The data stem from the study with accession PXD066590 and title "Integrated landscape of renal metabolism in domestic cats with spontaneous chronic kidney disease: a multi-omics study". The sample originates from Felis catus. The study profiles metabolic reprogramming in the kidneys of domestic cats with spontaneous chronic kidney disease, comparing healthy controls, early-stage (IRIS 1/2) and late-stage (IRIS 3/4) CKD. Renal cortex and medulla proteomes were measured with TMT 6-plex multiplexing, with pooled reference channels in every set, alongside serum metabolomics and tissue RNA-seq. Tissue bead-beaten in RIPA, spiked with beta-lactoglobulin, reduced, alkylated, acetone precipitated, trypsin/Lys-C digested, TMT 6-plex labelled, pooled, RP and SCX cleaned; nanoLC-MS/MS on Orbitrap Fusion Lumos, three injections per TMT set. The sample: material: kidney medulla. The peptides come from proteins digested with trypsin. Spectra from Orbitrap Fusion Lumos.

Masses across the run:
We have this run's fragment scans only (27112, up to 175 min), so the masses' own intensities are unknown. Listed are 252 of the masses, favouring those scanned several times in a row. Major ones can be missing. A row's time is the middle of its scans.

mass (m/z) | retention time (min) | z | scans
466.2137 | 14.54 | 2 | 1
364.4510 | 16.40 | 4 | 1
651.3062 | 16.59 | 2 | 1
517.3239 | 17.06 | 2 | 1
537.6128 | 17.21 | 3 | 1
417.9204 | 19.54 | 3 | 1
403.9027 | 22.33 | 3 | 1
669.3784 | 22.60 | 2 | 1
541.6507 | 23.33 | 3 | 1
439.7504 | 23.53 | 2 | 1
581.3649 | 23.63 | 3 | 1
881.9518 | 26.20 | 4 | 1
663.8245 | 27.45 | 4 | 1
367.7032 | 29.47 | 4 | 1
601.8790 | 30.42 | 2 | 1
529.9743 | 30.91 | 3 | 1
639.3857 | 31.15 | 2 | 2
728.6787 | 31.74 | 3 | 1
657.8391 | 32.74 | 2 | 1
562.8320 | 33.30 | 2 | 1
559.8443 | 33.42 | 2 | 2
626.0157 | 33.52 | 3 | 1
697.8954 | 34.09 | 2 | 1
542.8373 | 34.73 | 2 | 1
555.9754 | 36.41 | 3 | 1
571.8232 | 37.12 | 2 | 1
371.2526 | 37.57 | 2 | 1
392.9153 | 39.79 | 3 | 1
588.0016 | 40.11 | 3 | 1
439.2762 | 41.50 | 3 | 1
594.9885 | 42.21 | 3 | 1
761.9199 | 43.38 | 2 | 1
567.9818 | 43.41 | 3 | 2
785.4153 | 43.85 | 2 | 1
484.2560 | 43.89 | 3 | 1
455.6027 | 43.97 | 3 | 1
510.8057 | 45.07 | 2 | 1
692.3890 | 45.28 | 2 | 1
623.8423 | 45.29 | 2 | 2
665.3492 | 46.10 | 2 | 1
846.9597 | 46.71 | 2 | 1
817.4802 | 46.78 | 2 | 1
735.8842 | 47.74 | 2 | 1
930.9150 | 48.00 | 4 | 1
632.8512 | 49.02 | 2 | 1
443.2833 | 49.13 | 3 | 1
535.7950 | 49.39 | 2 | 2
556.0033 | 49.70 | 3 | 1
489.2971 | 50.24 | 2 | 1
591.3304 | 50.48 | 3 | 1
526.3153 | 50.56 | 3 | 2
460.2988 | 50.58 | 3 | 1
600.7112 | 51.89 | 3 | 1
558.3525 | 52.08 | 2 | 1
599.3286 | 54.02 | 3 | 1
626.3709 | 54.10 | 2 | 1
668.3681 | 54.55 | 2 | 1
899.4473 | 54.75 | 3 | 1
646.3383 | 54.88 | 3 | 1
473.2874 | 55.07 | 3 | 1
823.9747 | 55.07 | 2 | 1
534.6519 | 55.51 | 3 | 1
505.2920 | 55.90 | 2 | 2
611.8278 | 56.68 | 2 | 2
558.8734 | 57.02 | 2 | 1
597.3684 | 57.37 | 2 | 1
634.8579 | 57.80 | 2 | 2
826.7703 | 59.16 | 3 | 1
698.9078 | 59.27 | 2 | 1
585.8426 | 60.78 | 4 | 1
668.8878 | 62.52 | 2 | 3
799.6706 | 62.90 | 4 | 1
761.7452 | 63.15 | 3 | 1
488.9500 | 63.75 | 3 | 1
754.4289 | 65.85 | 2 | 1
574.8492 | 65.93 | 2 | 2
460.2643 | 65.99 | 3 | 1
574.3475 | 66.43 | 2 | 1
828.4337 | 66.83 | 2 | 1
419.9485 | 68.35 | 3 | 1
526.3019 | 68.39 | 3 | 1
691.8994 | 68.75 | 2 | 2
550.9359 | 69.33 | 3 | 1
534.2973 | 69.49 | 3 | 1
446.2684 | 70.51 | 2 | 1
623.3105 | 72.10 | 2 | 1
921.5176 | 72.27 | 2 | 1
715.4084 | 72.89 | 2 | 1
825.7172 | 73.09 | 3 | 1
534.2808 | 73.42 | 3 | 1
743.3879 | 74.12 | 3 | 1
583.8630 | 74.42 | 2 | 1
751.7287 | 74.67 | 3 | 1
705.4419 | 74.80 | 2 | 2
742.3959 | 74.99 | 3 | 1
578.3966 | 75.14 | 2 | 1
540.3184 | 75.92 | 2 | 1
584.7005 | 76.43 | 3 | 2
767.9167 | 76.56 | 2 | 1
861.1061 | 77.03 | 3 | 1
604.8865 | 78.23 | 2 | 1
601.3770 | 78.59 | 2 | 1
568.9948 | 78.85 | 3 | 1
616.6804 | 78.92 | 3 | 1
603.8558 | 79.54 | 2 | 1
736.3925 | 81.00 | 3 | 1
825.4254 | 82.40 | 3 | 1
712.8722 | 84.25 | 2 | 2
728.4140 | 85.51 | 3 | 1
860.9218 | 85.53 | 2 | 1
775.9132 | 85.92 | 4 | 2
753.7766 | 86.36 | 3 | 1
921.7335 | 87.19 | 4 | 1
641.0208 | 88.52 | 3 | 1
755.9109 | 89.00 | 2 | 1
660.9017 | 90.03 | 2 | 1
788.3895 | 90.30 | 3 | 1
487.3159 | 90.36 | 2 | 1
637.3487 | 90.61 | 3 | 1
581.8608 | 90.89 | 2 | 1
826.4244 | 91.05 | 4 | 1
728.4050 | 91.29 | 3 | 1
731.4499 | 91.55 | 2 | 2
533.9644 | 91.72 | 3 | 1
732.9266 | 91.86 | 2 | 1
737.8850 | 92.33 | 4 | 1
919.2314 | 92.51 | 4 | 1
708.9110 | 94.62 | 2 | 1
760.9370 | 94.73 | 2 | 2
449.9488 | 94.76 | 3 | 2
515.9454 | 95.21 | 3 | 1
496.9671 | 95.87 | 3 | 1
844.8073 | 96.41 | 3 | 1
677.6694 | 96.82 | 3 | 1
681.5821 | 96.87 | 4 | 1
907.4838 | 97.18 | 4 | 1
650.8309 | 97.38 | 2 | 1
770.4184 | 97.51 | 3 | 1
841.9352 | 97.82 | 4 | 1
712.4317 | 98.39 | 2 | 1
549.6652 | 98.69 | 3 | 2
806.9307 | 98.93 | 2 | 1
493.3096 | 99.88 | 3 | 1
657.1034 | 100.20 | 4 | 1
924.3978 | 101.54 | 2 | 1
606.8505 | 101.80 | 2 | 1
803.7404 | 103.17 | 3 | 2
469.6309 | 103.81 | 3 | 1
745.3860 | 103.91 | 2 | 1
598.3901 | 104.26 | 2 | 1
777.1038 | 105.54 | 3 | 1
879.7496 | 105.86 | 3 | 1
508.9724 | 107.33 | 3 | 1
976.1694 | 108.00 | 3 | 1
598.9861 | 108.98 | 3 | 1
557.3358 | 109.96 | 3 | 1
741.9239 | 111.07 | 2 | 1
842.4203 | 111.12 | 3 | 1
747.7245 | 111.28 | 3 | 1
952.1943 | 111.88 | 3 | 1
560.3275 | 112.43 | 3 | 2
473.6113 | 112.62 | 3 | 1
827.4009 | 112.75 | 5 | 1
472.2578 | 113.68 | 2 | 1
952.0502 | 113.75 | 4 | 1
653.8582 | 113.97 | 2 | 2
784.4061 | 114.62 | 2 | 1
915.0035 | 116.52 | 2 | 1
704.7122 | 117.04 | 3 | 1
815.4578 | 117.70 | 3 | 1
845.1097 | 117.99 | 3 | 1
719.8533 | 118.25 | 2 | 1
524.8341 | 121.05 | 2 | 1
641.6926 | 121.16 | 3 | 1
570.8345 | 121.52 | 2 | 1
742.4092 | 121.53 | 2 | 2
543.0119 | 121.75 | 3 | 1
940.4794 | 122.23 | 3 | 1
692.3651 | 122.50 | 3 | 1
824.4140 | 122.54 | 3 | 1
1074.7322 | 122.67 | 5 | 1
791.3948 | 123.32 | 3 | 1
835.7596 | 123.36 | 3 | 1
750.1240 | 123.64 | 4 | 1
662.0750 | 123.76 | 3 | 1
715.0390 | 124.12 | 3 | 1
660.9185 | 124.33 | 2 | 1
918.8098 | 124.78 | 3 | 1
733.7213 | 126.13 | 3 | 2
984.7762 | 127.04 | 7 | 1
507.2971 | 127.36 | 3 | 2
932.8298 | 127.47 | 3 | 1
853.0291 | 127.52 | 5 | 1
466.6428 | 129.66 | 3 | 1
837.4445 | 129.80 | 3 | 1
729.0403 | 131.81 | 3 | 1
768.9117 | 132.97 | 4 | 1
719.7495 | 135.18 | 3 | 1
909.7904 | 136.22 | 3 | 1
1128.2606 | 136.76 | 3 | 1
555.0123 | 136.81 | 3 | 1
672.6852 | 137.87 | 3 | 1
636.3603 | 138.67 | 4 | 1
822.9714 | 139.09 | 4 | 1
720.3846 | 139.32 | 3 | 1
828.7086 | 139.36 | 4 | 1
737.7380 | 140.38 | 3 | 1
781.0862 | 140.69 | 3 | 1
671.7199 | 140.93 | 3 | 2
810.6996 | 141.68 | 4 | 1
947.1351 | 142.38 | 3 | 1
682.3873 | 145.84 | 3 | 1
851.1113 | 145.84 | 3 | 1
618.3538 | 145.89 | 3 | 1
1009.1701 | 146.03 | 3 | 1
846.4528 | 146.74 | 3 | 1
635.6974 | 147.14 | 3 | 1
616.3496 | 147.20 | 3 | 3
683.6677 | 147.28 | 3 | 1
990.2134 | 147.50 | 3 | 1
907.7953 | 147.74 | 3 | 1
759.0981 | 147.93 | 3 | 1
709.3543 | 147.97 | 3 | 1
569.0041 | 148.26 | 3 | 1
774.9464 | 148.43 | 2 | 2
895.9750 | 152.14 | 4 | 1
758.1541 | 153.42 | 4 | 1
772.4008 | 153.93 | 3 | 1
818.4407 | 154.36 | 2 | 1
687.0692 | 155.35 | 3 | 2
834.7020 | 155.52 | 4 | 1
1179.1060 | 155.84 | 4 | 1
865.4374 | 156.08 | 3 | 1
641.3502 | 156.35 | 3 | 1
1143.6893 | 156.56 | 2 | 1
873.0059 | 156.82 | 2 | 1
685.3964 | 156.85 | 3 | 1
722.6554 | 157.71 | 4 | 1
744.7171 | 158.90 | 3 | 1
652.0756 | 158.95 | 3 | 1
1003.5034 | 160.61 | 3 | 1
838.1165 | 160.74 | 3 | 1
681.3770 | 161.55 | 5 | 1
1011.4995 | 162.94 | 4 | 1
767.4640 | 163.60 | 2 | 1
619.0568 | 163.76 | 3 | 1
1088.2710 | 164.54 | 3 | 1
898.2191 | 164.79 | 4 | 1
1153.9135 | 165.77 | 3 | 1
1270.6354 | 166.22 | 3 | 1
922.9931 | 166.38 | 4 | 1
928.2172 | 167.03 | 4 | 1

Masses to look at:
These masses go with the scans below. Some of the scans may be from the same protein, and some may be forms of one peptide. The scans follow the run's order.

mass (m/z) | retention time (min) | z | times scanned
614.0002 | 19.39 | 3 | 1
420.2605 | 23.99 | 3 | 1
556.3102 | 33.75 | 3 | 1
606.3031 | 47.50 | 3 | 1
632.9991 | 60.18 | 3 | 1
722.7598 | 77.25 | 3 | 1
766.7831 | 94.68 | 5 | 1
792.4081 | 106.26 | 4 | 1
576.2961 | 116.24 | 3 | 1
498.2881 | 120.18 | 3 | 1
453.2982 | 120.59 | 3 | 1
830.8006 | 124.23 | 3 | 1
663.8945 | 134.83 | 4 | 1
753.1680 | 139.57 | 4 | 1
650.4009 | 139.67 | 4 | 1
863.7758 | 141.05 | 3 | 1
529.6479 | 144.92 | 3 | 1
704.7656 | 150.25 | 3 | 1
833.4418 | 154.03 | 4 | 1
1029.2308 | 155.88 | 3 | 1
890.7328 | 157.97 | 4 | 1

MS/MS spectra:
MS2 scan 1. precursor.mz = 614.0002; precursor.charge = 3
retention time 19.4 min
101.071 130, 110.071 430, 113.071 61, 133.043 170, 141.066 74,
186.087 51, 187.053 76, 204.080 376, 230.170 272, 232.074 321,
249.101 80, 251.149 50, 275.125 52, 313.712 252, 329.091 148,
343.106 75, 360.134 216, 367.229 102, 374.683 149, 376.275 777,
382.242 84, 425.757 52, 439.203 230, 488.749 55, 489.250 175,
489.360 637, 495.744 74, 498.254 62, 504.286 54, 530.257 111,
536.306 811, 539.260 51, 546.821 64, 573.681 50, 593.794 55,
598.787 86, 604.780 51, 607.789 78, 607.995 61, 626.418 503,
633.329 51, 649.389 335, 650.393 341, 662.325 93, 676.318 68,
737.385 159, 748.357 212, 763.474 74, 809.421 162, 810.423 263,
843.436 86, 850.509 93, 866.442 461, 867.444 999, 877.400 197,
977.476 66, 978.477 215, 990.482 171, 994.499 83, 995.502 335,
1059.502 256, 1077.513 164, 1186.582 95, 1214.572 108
Interpretation: [TMT6plex]-HHEDEISHHIK[TMT6plex]
Confidence: 0.99
From: ATPase inhibitor, mitochondrial (A0ABI7ZT71)
Ions assigned:
- 376.275: y1
- 489.360: y2
- 626.418: y3
- 313.712: y3++
- 763.474: y4
- 382.242: y4++
- 850.509: y5
- 425.757: y5++
- 546.821: y7++
- 737.385: y10++
- 367.229: b1
- 504.286: b2
- 633.329: b3
- 748.357: b4
- 374.683: b4++
- 877.400: b5
- 439.203: b5++
- 990.482: b6
- 495.744: b6++
- 1077.513: b7
- 539.260: b7++
- 1214.572: b8
- 607.789: b8++
- 676.318: b9++
- 1059.502: b7-H2O
- 530.257: b7-H2O++
- 598.787: b8-H2O++
- 1186.582: a8
- 607.995: precursor-H2O+++
- 251.149: internal HI
- 275.125: internal HH
- 110.071: imm H
- 230.170: whole tag

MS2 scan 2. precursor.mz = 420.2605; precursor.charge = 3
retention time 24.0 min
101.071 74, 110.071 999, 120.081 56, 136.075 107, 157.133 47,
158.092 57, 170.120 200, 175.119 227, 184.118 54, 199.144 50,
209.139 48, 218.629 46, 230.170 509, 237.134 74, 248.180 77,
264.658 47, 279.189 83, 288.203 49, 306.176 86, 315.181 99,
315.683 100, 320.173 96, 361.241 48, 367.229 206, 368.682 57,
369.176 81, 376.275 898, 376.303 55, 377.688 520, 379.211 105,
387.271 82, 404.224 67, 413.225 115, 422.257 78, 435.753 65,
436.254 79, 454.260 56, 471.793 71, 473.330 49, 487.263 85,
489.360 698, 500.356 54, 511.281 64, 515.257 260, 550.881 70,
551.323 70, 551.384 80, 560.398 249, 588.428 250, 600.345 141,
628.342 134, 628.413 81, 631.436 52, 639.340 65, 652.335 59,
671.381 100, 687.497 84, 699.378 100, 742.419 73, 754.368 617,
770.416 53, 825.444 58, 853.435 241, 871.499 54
Interpretation: TREQLAALK[TMT6plex]
Confidence: 0.99
From: ATPase inhibitor, mitochondrial (A0ABI7ZT71)
Ions assigned:
- 376.275: y1
- 489.360: y2
- 560.398: y3
- 631.436: y4
- 515.257: b4
- 628.342: b5
- 699.378: b6
- 770.416: b7
- 487.263: a4
- 600.345: a5
- 671.381: a6
- 742.419: a7
- 101.071: imm Q
- 230.170: whole tag

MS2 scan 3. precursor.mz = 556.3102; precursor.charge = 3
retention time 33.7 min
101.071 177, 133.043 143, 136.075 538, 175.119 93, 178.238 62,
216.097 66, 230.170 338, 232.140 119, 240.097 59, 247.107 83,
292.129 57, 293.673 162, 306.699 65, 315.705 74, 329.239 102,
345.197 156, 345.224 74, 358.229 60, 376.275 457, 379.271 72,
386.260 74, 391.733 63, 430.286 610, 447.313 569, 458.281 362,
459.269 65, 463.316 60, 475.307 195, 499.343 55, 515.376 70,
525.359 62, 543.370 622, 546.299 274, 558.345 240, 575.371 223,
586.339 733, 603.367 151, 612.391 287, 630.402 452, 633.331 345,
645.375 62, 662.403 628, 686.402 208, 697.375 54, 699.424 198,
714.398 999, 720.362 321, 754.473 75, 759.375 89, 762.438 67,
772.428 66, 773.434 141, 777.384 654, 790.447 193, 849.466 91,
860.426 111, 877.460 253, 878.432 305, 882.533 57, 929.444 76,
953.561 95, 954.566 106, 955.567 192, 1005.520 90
Interpretation: [TMT6plex]-DLQQYQSQAK[TMT6plex]
Confidence: 0.99
From: Vesicle-trafficking protein SEC22b (SEC22B, A0ABI8AGX0)
Ions assigned:
- 376.275: y1
- 447.313: y2
- 575.371: y3
- 662.403: y4
- 345.197: b1
- 458.281: b2
- 586.339: b3
- 714.398: b4
- 877.460: b5
- 1005.520: b6
- 645.375: y4-NH3
- 773.434: y5-NH3
- 697.375: b4-NH3
- 860.426: b5-NH3
- 430.286: a2
- 558.345: a3
- 686.402: a4
- 849.466: a5
- 216.097: internal QS
- 292.129: internal QY
- 101.071: imm Q
- 136.075: imm Y
- 230.170: whole tag

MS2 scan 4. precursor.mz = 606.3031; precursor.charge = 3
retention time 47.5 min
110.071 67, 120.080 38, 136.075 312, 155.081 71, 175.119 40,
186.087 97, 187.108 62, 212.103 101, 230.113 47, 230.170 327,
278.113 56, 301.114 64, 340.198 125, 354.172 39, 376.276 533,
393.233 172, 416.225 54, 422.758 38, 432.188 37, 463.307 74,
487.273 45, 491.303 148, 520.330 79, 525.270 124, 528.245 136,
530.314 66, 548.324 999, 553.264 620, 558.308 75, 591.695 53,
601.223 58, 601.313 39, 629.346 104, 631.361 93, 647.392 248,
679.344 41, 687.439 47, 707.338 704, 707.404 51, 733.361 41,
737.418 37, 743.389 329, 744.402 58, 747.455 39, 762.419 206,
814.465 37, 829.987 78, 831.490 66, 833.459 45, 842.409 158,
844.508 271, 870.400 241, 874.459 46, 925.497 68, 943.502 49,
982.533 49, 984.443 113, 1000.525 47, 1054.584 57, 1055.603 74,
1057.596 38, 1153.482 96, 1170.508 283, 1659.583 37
Interpretation: [TMT6plex]-YC[Carbamidomethyl]PGYNADVGDK[TMT6plex]
Confidence: 0.99
From: NADH dehydrogenase [ubiquinone] 1 alpha subcomplex subunit 10, mitochondrial (NDUFA10, A0ABI7X5N5)
Ions assigned:
- 376.276: y1
- 491.303: y2
- 548.324: y3
- 647.392: y4
- 762.419: y5
- 833.459: y6
- 393.233: b1
- 553.264: b2
- 707.338: b4
- 870.400: b5
- 984.443: b6
- 1170.508: b8
- 530.314: y3-H2O
- 744.402: y5-H2O
- 1153.482: b8-NH3
- 525.270: a2
- 679.344: a4
- 842.409: a5
- 155.081: internal PG
- 186.087: internal NA
- 278.113: internal YN
- 301.114: internal NAD
- 432.188: internal PGYN
- 136.075: imm Y
- 230.170: whole tag

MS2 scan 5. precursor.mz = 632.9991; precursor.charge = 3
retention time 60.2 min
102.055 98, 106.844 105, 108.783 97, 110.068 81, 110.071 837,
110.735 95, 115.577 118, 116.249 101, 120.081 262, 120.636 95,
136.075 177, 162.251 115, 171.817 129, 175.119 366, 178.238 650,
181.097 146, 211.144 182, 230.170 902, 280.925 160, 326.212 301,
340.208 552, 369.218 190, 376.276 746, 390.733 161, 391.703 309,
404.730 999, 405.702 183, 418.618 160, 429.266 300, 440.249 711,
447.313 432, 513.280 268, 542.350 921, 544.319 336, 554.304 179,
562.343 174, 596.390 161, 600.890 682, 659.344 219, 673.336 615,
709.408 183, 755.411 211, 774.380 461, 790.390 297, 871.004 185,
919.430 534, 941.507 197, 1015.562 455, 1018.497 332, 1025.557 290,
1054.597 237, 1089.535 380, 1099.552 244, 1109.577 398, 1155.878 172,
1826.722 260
Interpretation: [TMT6plex]-QALHEAVEMDQAIGR
Confidence: 0.99
From: Alkaline phosphatase, tissue-nonspecific isozyme (ALPL, Q29486)
Ions assigned:
- 175.119: y1
- 544.319: y5
- 659.344: y6
- 790.390: y7
- 919.430: y8
- 1018.497: y9
- 1089.535: y10
- 429.266: b2
- 542.350: b3
- 340.208: b4++
- 404.730: b5++
- 440.249: b6++
- 554.304: b8++
- 102.055: imm E
- 110.071: imm H
- 230.170: whole tag

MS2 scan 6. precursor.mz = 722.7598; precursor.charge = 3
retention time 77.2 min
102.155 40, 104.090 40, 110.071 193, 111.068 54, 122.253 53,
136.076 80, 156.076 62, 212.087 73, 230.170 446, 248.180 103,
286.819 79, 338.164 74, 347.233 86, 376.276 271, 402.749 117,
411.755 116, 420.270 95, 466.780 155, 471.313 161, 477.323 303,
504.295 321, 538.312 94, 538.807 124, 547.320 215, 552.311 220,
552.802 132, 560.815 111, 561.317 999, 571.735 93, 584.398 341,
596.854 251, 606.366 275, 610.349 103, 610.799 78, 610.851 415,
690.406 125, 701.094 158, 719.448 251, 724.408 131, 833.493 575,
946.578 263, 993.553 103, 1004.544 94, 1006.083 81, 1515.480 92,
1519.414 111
Interpretation: [TMT6plex]-QILHTQGNVINLETK[TMT6plex]
Confidence: 0.99
From: Solute carrier family 15 member 2 (SLC15A2, A0ABI7YTD8)
Ions assigned:
- 376.276: y1
- 477.323: y2
- 606.366: y3
- 719.448: y4
- 833.493: y5
- 946.578: y6
- 471.313: b2
- 584.398: b3
- 411.755: b5++
- 504.295: b7++
- 561.317: b8++
- 610.851: b9++
- 724.408: b11++
- 402.749: b5-H2O++
- 466.780: b6-H2O++
- 552.311: b8-H2O++
- 552.802: b8-NH3++
- 110.071: imm H
- 230.170: whole tag

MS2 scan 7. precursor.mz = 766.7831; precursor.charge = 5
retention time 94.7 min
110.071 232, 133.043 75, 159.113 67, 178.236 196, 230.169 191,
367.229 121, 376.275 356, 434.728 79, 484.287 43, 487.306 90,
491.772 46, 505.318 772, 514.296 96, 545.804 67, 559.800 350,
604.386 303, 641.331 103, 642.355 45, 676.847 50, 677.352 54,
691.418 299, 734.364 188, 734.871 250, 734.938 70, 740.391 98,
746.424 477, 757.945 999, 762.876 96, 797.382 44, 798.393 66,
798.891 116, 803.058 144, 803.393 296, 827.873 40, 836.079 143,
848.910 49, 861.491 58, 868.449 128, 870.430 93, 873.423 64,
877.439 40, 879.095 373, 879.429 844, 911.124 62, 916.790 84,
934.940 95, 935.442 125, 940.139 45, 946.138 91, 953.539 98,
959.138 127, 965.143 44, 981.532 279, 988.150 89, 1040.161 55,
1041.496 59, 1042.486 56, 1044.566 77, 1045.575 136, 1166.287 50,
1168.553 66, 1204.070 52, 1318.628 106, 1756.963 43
Interpretation: [TMT6plex]-HFPEAGIHYADGATGDGRPLDVELSGSC[Carbamidomethyl]SVEK[TMT6plex]
Confidence: 0.99
From: NADH dehydrogenase [ubiquinone] 1 alpha subcomplex subunit 10, mitochondrial (NDUFA10, A0ABI7X5N5)
Ions assigned:
- 376.275: y1
- 505.318: y2
- 604.386: y3
- 691.418: y4
- 988.150: y26+++
- 367.229: b1
- 514.296: b2
- 740.391: b4
- 868.449: b6
- 434.728: b6++
- 981.532: b7
- 559.800: b8++
- 641.331: b9++
- 676.847: b10++
- 734.364: b11++
- 762.876: b12++
- 798.393: b13++
- 848.910: b14++
- 934.940: b16++
- 1041.496: b18++
- 803.058: b21+++
- 836.079: b22+++
- 879.095: b23+++
- 916.790: b24+++
- 487.306: y2-H2O
- 953.539: a7
- 110.071: imm H
- 133.043: imm C(cam)
- 230.169: whole tag
- 677.352: b10++ iso1
- 734.871: b11++ iso1
- 798.891: b13++ iso1
- 803.393: b21+++ iso1
- 879.429: b23+++ iso1
- 935.442: b16++ iso1

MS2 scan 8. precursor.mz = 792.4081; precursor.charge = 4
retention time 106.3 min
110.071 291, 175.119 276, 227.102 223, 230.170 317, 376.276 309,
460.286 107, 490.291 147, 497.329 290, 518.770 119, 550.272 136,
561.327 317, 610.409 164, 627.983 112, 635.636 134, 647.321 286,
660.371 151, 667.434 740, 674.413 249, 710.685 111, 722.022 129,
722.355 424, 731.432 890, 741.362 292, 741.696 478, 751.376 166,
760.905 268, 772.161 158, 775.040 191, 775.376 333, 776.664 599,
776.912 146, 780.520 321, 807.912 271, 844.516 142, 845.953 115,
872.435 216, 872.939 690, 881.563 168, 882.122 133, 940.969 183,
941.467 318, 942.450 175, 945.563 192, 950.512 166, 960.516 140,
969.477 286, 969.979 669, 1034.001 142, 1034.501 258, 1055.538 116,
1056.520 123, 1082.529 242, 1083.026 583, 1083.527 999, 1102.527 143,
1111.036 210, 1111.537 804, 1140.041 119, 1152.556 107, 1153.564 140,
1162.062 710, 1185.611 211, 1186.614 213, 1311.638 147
Interpretation: unassigned

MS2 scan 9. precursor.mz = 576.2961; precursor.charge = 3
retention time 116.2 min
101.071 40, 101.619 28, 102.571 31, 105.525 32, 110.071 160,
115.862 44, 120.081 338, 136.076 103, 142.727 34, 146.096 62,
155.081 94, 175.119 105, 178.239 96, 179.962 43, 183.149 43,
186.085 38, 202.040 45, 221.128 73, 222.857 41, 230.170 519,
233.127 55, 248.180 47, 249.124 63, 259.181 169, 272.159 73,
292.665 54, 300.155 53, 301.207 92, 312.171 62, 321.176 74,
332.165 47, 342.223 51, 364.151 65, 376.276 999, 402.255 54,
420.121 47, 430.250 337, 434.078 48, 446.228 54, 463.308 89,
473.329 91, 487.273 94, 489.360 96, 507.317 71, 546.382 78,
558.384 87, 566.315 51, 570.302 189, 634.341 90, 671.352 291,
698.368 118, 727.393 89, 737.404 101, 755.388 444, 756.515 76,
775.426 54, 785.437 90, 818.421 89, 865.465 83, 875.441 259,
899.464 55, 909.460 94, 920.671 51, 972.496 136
Interpretation: [TMT6plex]-AEPGGGGPGFTFTFR
Confidence: 0.99
From: J domain-containing protein (DNAJB2, A0ABI8A3M4)
Ions assigned:
- 175.119: y1
- 570.302: y4
- 671.352: y5
- 818.421: y6
- 875.441: y7
- 972.496: y8
- 301.207: b1
- 430.250: b2
- 698.368: b6
- 755.388: b7
- 909.460: b9
- 566.315: b4-H2O
- 402.255: a2
- 727.393: a7
- 120.081: imm F
- 230.170: whole tag

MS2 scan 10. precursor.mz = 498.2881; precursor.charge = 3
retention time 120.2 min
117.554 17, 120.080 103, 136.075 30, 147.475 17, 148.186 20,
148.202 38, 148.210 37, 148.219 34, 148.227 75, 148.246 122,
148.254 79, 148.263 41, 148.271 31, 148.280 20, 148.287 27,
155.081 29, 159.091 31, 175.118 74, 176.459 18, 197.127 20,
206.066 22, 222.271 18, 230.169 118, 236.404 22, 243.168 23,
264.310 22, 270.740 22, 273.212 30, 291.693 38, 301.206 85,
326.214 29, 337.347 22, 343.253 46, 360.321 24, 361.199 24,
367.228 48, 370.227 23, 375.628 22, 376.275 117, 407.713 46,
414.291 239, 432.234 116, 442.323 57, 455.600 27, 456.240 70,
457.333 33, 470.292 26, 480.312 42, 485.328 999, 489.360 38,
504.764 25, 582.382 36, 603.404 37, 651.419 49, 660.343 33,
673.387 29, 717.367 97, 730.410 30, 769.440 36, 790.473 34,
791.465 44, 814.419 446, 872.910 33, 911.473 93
Interpretation: [TMT6plex]-ALAPPPGLDAWR
Confidence: 0.99
From: Acyl-coenzyme A diphosphatase NUDT19 (NUDT19, A0ABI7W7I0)
Ions assigned:
- 175.118: y1
- 361.199: y2
- 432.234: y3
- 660.343: y5
- 717.367: y6
- 814.419: y7
- 407.713: y7++
- 911.473: y8
- 456.240: y8++
- 504.764: y9++
- 301.206: b1
- 414.291: b2
- 485.328: b3
- 582.382: b4
- 273.212: a1
- 457.333: a3
- 155.081: internal PG
- 159.091: imm W
- 230.169: whole tag

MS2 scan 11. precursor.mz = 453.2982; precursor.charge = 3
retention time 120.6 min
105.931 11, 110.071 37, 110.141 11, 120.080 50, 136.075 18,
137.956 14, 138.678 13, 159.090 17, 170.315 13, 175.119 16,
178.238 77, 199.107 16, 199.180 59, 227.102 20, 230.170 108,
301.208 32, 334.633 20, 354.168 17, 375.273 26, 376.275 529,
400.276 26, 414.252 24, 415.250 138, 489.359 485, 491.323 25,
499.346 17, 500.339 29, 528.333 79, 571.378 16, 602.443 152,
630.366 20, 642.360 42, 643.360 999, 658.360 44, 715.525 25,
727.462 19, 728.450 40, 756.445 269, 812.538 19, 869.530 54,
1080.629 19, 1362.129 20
Interpretation: [TMT6plex]-ANLDILIK[TMT6plex]
Confidence: 0.99
From: MHC class II antigen alpha chain (Feca-DRA, C6ZK73)
Ions assigned:
- 376.275: y1
- 489.359: y2
- 602.443: y3
- 715.525: y4
- 301.208: b1
- 415.250: b2
- 528.333: b3
- 643.360: b4
- 756.445: b5
- 869.530: b6
- 812.538: y5-H2O
- 500.339: a3
- 728.450: a5
- 230.170: whole tag

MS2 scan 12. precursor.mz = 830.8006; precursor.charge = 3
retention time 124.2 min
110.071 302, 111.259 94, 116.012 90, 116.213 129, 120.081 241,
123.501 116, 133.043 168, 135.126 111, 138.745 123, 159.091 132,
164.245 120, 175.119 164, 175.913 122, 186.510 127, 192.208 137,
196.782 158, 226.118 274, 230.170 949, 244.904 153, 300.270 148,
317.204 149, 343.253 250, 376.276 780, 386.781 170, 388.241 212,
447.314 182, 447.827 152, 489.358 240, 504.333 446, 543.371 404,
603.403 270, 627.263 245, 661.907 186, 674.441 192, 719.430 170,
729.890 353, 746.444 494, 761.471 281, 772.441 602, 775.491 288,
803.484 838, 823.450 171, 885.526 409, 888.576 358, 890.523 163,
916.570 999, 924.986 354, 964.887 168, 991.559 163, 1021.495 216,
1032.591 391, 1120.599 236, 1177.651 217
Interpretation: [TMT6plex]-LLSPYIPQTQETESAVQK[TMT6plex]
Confidence: 0.99
From: DMAP1-binding domain-containing protein (DIP2B, A0ABI8AD05)
Ions assigned:
- 376.276: y1
- 504.333: y2
- 603.403: y3
- 674.441: y4
- 761.471: y5
- 890.523: y6
- 991.559: y7
- 1120.599: y8
- 343.253: b1
- 543.371: b3
- 803.484: b5
- 916.570: b6
- 775.491: a5
- 888.576: a6
- 230.170: whole tag

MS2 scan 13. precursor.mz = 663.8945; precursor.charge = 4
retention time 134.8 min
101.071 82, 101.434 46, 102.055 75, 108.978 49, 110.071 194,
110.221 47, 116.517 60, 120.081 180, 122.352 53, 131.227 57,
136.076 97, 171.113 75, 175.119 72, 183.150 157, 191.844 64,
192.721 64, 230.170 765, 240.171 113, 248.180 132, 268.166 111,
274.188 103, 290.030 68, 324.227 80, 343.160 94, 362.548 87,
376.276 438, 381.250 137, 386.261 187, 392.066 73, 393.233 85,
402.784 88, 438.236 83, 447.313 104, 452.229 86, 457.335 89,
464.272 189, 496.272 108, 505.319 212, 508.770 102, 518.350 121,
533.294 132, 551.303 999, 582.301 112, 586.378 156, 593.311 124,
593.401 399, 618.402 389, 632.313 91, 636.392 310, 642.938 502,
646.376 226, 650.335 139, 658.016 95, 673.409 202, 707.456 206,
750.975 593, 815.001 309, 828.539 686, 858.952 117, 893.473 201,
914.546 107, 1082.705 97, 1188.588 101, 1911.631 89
Interpretation: IGPILDNSTLQSEVK[TMT6plex]PILEK[TMT6plex]
Confidence: 0.99
From: Protein phosphatase 2 scaffold subunit Aalpha (PPP2R1A, A0ABI8AHM3)
Ions assigned:
- 376.276: y1
- 505.319: y2
- 618.402: y3
- 828.539: y5
- 593.401: y6++
- 642.938: y7++
- 707.456: y8++
- 750.975: y9++
- 815.001: y10++
- 171.113: b2
- 268.166: b3
- 381.250: b4
- 893.473: b9-H2O
- 240.171: a3
- 324.227: internal PIL
- 343.160: internal LDN
- 586.378: internal EVK[TMT6plex]
- 673.409: internal SEVK[TMT6plex]
- 101.071: imm Q
- 102.055: imm E
- 230.170: whole tag

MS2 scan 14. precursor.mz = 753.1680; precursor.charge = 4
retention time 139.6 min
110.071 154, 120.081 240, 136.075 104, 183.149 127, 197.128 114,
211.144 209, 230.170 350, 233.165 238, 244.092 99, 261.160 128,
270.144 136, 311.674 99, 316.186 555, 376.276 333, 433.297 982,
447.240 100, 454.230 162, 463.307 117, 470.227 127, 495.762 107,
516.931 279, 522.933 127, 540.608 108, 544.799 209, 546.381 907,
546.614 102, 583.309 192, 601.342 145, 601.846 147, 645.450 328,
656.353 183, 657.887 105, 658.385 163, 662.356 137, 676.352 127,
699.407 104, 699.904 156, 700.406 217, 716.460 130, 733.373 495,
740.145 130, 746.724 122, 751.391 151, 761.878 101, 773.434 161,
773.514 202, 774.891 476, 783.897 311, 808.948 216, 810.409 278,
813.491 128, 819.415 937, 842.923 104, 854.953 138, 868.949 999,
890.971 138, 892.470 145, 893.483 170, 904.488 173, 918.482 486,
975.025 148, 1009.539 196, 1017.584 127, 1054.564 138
Interpretation: [TMT6plex]-DREHGDILWNTAVVISNSGAVLGK[TMT6plex]
Confidence: 0.99
From: CN hydrolase domain-containing protein (UPB1, A0ABI8A9B9)
Ions assigned:
- 376.276: y1
- 433.297: y2
- 546.381: y3
- 645.450: y4
- 773.514: y6
- 470.227: b6++
- 583.309: b8++
- 676.352: b9++
- 733.373: b10++
- 783.897: b11++
- 522.933: b11+++
- 819.415: b12++
- 546.614: b12+++
- 868.949: b13++
- 918.482: b14++
- 975.025: b15++
- 774.891: b11-H2O++
- 810.409: b12-H2O++
- 1009.539: b16-H2O++
- 110.071: imm H
- 230.170: whole tag

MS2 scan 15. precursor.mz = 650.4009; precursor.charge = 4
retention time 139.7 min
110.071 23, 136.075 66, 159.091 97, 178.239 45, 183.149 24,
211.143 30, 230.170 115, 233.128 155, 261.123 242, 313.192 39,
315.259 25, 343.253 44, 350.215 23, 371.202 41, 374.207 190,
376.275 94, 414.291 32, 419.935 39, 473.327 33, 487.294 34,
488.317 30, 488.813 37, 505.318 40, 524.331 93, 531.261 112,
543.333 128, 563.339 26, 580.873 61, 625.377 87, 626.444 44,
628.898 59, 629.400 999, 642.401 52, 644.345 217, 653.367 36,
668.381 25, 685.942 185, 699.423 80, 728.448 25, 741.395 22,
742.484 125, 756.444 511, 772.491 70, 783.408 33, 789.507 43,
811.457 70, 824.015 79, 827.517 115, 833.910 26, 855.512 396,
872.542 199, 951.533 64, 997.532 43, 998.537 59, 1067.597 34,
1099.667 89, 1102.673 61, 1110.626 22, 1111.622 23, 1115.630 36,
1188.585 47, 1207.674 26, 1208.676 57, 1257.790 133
Interpretation: [TMT6plex]-IAEVGGVPYLLPLANK[TMT6plex]EK[TMT6plex]
Confidence: 0.99
From: Chromosome 11 open reading frame 54 (CD1H11orf54, A0ABI7XIT2)
Ions assigned:
- 376.275: y1
- 505.318: y2
- 488.813: y4++
- 524.331: y5++
- 580.873: y6++
- 1257.790: y7
- 629.400: y7++
- 419.935: y7+++
- 685.942: y8++
- 742.484: y9++
- 824.015: y10++
- 872.542: y11++
- 343.253: b1
- 414.291: b2
- 543.333: b3
- 642.401: b4
- 699.423: b5
- 756.444: b6
- 855.512: b7
- 1115.630: b9
- 315.259: a1
- 728.448: a6
- 827.517: a7
- 183.149: internal LP-CO
- 211.143: internal LP
- 233.128: internal PY-CO
- 261.123: internal PY
- 374.207: internal PYL
- 487.294: internal PYLL
- 136.075: imm Y
- 230.170: whole tag

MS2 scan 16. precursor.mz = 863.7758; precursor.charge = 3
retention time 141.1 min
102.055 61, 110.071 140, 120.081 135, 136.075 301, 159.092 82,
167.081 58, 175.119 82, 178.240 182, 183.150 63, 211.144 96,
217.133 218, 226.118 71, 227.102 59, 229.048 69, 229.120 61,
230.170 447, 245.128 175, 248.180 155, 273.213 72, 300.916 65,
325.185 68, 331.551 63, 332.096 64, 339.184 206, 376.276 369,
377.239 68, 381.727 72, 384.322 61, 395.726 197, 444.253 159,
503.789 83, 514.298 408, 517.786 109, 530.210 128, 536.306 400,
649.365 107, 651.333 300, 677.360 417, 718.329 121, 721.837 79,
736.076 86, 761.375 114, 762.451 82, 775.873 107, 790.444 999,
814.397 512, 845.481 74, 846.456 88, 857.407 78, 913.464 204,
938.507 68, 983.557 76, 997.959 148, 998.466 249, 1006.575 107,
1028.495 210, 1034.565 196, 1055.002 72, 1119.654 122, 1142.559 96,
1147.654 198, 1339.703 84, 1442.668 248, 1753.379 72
Interpretation: [TMT6plex]-FHYLPFLPSTEDVYDC[Carbamidomethyl]K[TMT6plex]
Confidence: 0.99
From: MHC class II antigen alpha chain (Feca-DRA, C6ZK73)
Ions assigned:
- 376.276: y1
- 536.306: y2
- 651.333: y3
- 814.397: y4
- 913.464: y5
- 1028.495: y6
- 1442.668: y10
- 721.837: y10++
- 377.239: b1
- 514.298: b2
- 677.360: b3
- 339.184: b3++
- 790.444: b4
- 395.726: b4++
- 444.253: b5++
- 1034.565: b6
- 517.786: b6++
- 1147.654: b7
- 649.365: a3
- 762.451: a4
- 1006.575: a6
- 1119.654: a7
- 183.150: internal LP-CO
- 211.144: internal LP
- 217.133: internal PF-CO
- 245.128: internal PF
- 530.210: internal PSTED
- 102.055: imm E
- 110.071: imm H
- 120.081: imm F
- 136.075: imm Y
- 230.170: whole tag

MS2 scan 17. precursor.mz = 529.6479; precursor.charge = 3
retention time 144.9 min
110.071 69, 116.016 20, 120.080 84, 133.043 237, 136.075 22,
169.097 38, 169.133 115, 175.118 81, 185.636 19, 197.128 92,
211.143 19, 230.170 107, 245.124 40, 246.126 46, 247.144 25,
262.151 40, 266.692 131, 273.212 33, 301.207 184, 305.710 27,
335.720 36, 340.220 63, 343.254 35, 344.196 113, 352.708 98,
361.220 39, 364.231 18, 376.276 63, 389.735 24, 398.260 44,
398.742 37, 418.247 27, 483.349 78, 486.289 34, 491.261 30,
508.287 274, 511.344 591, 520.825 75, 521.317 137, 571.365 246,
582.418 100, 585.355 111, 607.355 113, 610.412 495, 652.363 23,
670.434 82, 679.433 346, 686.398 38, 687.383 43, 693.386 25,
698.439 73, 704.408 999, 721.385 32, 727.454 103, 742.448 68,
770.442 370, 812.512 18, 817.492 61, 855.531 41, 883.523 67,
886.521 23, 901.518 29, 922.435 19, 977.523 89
Interpretation: [TMT6plex]-APLVC[Carbamidomethyl]LPVFVSR
Confidence: 0.99
From: Chromosome 11 open reading frame 54 (CD1H11orf54, A0ABI7XIT2)
Ions assigned:
- 175.118: y1
- 262.151: y2
- 361.220: y3
- 508.287: y4
- 607.355: y5
- 704.408: y6
- 352.708: y6++
- 817.492: y7
- 977.523: y8
- 301.207: b1
- 398.260: b2
- 511.344: b3
- 610.412: b4
- 770.442: b5
- 883.523: b6
- 245.124: y2-NH3
- 344.196: y3-NH3
- 491.261: y4-NH3
- 686.398: y6-H2O
- 687.383: y6-NH3
- 273.212: a1
- 483.349: a3
- 582.418: a4
- 742.448: a5
- 855.531: a6
- 169.133: internal PV-CO
- 197.128: internal PV
- 211.143: internal PL
- 247.144: internal VF
- 120.080: imm F
- 133.043: imm C(cam)
- 230.170: whole tag

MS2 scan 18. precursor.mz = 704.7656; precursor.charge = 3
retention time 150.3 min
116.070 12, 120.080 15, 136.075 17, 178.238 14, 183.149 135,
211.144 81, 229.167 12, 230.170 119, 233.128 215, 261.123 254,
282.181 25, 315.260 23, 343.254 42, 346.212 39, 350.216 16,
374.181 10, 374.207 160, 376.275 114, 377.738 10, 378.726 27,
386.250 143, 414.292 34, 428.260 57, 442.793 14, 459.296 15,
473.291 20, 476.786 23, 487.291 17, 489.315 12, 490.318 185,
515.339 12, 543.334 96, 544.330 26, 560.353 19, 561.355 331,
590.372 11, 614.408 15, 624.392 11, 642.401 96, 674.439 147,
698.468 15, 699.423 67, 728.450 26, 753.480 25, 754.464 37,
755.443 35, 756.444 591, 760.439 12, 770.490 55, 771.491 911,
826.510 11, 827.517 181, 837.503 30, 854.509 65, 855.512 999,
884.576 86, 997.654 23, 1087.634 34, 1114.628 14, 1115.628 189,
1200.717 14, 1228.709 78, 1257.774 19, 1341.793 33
Compared with scan 15, the neutral mass is about 486.30 Da lighter. Shared peaks include scan 15's b2, b3, b4, b5, b6, b7, b9 and y1. Moved by the same mass, divided by the ion's charge: that scan's y7 to 771.491 (y5 here), y7++ to 386.250 (y5++ here), y8++ to 442.793 (y6++ here).
Interpretation: [TMT6plex]-IAEVGGVPYLLPLANK[TMT6plex]
Confidence: 0.99
From: Chromosome 11 open reading frame 54 (CD1H11orf54, A0ABI7XIT2)
Ions assigned:
- 376.275: y1
- 490.318: y2
- 561.355: y3
- 674.439: y4
- 771.491: y5
- 386.250: y5++
- 884.576: y6
- 442.793: y6++
- 997.654: y7
- 1257.774: y9
- 343.254: b1
- 414.292: b2
- 543.334: b3
- 642.401: b4
- 699.423: b5
- 756.444: b6
- 855.512: b7
- 1115.628: b9
- 1228.709: b10
- 1341.793: b11
- 473.291: y2-NH3
- 544.330: y3-NH3
- 754.464: y5-NH3
- 377.738: y5-NH3++
- 624.392: b4-H2O
- 837.503: b7-H2O
- 315.260: a1
- 515.339: a3
- 614.408: a4
- 728.450: a6
- 827.517: a7
- 1087.634: a9
- 1200.717: a10
- 183.149: internal LP-CO
- 211.144: internal LP
- 233.128: internal PY-CO
- 261.123: internal PY
- 282.181: internal PLA
- 374.207: internal PYL
- 487.291: internal PYLL
- 136.075: imm Y
- 230.170: whole tag

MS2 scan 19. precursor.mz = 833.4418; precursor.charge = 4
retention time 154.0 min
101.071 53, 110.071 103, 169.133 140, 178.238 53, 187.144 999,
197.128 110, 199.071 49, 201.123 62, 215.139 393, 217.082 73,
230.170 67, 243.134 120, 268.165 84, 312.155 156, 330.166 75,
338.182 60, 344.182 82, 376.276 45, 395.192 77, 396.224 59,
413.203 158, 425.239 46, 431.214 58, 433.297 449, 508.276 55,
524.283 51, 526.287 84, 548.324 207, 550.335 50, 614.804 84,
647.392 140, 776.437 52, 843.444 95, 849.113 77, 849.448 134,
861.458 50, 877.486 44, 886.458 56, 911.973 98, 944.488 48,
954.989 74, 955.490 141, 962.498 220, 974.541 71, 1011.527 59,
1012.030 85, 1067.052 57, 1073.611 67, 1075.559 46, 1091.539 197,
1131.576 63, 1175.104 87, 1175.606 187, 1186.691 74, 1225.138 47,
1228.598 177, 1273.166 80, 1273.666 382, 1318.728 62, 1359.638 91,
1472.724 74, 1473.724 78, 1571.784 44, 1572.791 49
Interpretation: TIESILEPVAQQISHLVIMHEEGEVDGK[TMT6plex]
Confidence: 0.99
From: Vinculin (A0ABI7ZZK2)
Ions assigned:
- 376.276: y1
- 433.297: y2
- 548.324: y3
- 647.392: y4
- 776.437: y5
- 962.498: y7
- 1091.539: y8
- 1228.598: y9
- 614.804: y9++
- 1359.638: y10
- 1472.724: y11
- 1571.784: y12
- 954.989: y15++
- 1011.527: y16++
- 1075.559: y17++
- 1175.104: y19++
- 1273.166: y21++
- 849.113: y21+++
- 215.139: b2
- 344.182: b3
- 431.214: b4
- 944.488: y7-H2O
- 1067.052: y17-NH3++
- 197.128: b2-H2O
- 413.203: b4-H2O
- 526.287: b5-H2O
- 187.144: a2
- 199.071: internal ES-H2O
- 201.123: internal SI
- 217.082: internal ES
- 243.134: internal IE
- 268.165: internal PVA
- 312.155: internal IES-H2O
- 330.166: internal IES
- 338.182: internal ISH
- 396.224: internal PVAQ
- 524.283: internal PVAQQ
- 101.071: imm Q
- 110.071: imm H
- 230.170: whole tag
- 849.448: y21+++ iso1
- 955.490: y15++ iso1
- 1012.030: y16++ iso1
- 1175.606: y19++ iso1
- 1473.724: y11 iso1
- 1572.791: y12 iso1

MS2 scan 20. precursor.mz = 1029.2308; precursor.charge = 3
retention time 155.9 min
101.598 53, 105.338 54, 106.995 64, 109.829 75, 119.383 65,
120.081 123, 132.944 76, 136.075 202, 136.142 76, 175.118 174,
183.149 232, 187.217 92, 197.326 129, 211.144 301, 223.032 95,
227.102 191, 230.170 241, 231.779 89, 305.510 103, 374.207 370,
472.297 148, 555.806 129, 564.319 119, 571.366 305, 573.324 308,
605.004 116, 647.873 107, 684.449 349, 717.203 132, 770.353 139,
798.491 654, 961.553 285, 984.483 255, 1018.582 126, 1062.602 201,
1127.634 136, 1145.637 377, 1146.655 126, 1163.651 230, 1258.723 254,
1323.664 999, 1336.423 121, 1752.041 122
Interpretation: [TMT6plex]-LEVLNYTTIPIYLPEITIGAHQSDR
Confidence: 0.90
From: NADH dehydrogenase [ubiquinone] 1 alpha subcomplex subunit 10, mitochondrial (NDUFA10, A0ABI7X5N5)
Ions assigned:
- 175.118: y1
- 770.353: y7
- 984.483: y9
- 1323.664: y12
- 472.297: b2
- 571.366: b3
- 684.449: b4
- 798.491: b5
- 961.553: b6
- 1062.602: b7
- 1163.651: b8
- 1145.637: b8-H2O
- 1258.723: b9-H2O
- 183.149: internal IP-CO
- 211.144: internal IP
- 227.102: internal PE
- 374.207: internal PIY
- 136.075: imm Y
- 230.170: whole tag

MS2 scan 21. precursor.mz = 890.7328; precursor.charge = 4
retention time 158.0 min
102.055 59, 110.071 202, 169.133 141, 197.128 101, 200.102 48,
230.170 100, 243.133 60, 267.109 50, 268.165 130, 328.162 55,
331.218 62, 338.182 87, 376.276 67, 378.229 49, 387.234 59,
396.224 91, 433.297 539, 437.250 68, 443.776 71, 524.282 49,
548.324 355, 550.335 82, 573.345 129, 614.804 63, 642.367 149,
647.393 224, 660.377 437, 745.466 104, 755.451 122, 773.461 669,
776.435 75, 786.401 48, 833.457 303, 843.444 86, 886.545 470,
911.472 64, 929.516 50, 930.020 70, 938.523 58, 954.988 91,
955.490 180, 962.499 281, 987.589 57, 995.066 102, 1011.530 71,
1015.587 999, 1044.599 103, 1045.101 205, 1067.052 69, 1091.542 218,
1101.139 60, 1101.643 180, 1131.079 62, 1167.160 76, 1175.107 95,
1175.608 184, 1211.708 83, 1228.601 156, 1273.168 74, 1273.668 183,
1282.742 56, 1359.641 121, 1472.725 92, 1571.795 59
Compared with scan 19, this peptide measures about 229.16 Da heavier. Shared peaks include scan 19's y9++, y10, y11, y12, y15++, y16++, y19++ and y21++. Moved by the same mass: that scan's b3 to 573.345, b4 to 660.377.
Interpretation: [TMT6plex]-TIESILEPVAQQISHLVIMHEEGEVDGK[TMT6plex]
Confidence: 0.99
From: Vinculin (A0ABI7ZZK2)
Ions assigned:
- 376.276: y1
- 433.297: y2
- 548.324: y3
- 647.393: y4
- 776.435: y5
- 833.457: y6
- 962.499: y7
- 1091.542: y8
- 1228.601: y9
- 614.804: y9++
- 1359.641: y10
- 1472.725: y11
- 1571.795: y12
- 786.401: y12++
- 911.472: y14++
- 954.988: y15++
- 1011.530: y16++
- 1175.107: y19++
- 1273.168: y21++
- 331.218: b1
- 573.345: b3
- 660.377: b4
- 773.461: b5
- 886.545: b6
- 1015.587: b7
- 1211.708: b9
- 1282.742: b10
- 938.523: b15++
- 995.066: b16++
- 1044.599: b17++
- 1101.139: b18++
- 1067.052: y17-NH3++
- 1131.079: y18-NH3++
- 642.367: b4-H2O
- 755.451: b5-H2O
- 929.516: b15-H2O++
- 745.466: a5
- 987.589: a7
- 169.133: internal PV-CO
- 197.128: internal PV
- 200.102: internal AQ
- 243.133: internal IE
- 267.109: internal HE
- 268.165: internal PVA
- 328.162: internal AQQ
- 338.182: internal ISH
- 396.224: internal PVAQ
- 437.250: internal SHLV
- 524.282: internal PVAQQ
- 102.055: imm E
- 110.071: imm H
- 230.170: whole tag
- 930.020: b15-H2O++ iso1
- 955.490: y15++ iso1
- 1045.101: b17++ iso1
- 1175.608: y19++ iso1
- 1273.668: y21++ iso1

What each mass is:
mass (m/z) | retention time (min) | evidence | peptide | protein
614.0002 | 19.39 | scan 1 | [TMT6plex]-HHEDEISHHIK[TMT6plex] | ATPase inhibitor, mitochondrial (A0ABI7ZT71)
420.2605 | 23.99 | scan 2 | TREQLAALK[TMT6plex] | ATPase inhibitor, mitochondrial (A0ABI7ZT71)
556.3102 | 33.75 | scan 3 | [TMT6plex]-DLQQYQSQAK[TMT6plex] | SEC22B
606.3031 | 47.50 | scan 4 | [TMT6plex]-YC[Carbamidomethyl]PGYNADVGDK[TMT6plex] | NDUFA10
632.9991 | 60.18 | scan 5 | [TMT6plex]-QALHEAVEMDQAIGR | ALPL
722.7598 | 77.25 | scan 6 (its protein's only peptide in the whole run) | [TMT6plex]-QILHTQGNVINLETK[TMT6plex] | SLC15A2 (rests on one peptide)
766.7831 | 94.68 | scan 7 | [TMT6plex]-HFPEAGIHYADGATGDGRPLDVELSGSC[Carbamidomethyl]SVEK[TMT6plex] | NDUFA10
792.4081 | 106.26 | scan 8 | not assigned | -
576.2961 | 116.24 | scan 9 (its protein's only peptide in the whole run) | [TMT6plex]-AEPGGGGPGFTFTFR | DNAJB2 (rests on one peptide)
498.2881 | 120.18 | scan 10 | [TMT6plex]-ALAPPPGLDAWR | NUDT19
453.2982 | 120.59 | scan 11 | [TMT6plex]-ANLDILIK[TMT6plex] | Feca-DRA
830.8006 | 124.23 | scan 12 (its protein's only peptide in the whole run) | [TMT6plex]-LLSPYIPQTQETESAVQK[TMT6plex] | DIP2B (rests on one peptide)
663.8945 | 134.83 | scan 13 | IGPILDNSTLQSEVK[TMT6plex]PILEK[TMT6plex] | PPP2R1A
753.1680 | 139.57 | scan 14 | [TMT6plex]-DREHGDILWNTAVVISNSGAVLGK[TMT6plex] | UPB1
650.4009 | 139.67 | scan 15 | [TMT6plex]-IAEVGGVPYLLPLANK[TMT6plex]EK[TMT6plex] | CD1H11orf54
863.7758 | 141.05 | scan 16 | [TMT6plex]-FHYLPFLPSTEDVYDC[Carbamidomethyl]K[TMT6plex] | Feca-DRA
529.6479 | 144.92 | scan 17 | [TMT6plex]-APLVC[Carbamidomethyl]LPVFVSR | CD1H11orf54
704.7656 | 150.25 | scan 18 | [TMT6plex]-IAEVGGVPYLLPLANK[TMT6plex] | CD1H11orf54
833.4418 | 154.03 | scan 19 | TIESILEPVAQQISHLVIMHEEGEVDGK[TMT6plex] | Vinculin (A0ABI7ZZK2)
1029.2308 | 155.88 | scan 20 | [TMT6plex]-LEVLNYTTIPIYLPEITIGAHQSDR | NDUFA10
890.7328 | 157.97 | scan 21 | [TMT6plex]-TIESILEPVAQQISHLVIMHEEGEVDGK[TMT6plex] | Vinculin (A0ABI7ZZK2)

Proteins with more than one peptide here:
- Scans 1 and 2: 2 peptides of ATPase inhibitor, mitochondrial (A0ABI7ZT71). These scans cover residues 92-100 and 102-112 of its 139 residues.
- Scans 4, 7 and 20: 3 peptides of NADH dehydrogenase [ubiquinone] 1 alpha subcomplex subunit 10, mitochondrial (NDUFA10, A0ABI7X5N5). These scans cover residues 85-116, 402-426 and 439-450 of its 455 residues.
- Scans 11 and 16: 2 peptides of MHC class II antigen alpha chain (Feca-DRA, C6ZK73). These scans cover residues 93-100 and 173-189 of its 254 residues.
- Scans 15, 17 and 18: 3 peptides of Chromosome 11 open reading frame 54 (CD1H11orf54, A0ABI7XIT2). These scans cover residues 42-59 and 228-239 of its 298 residues.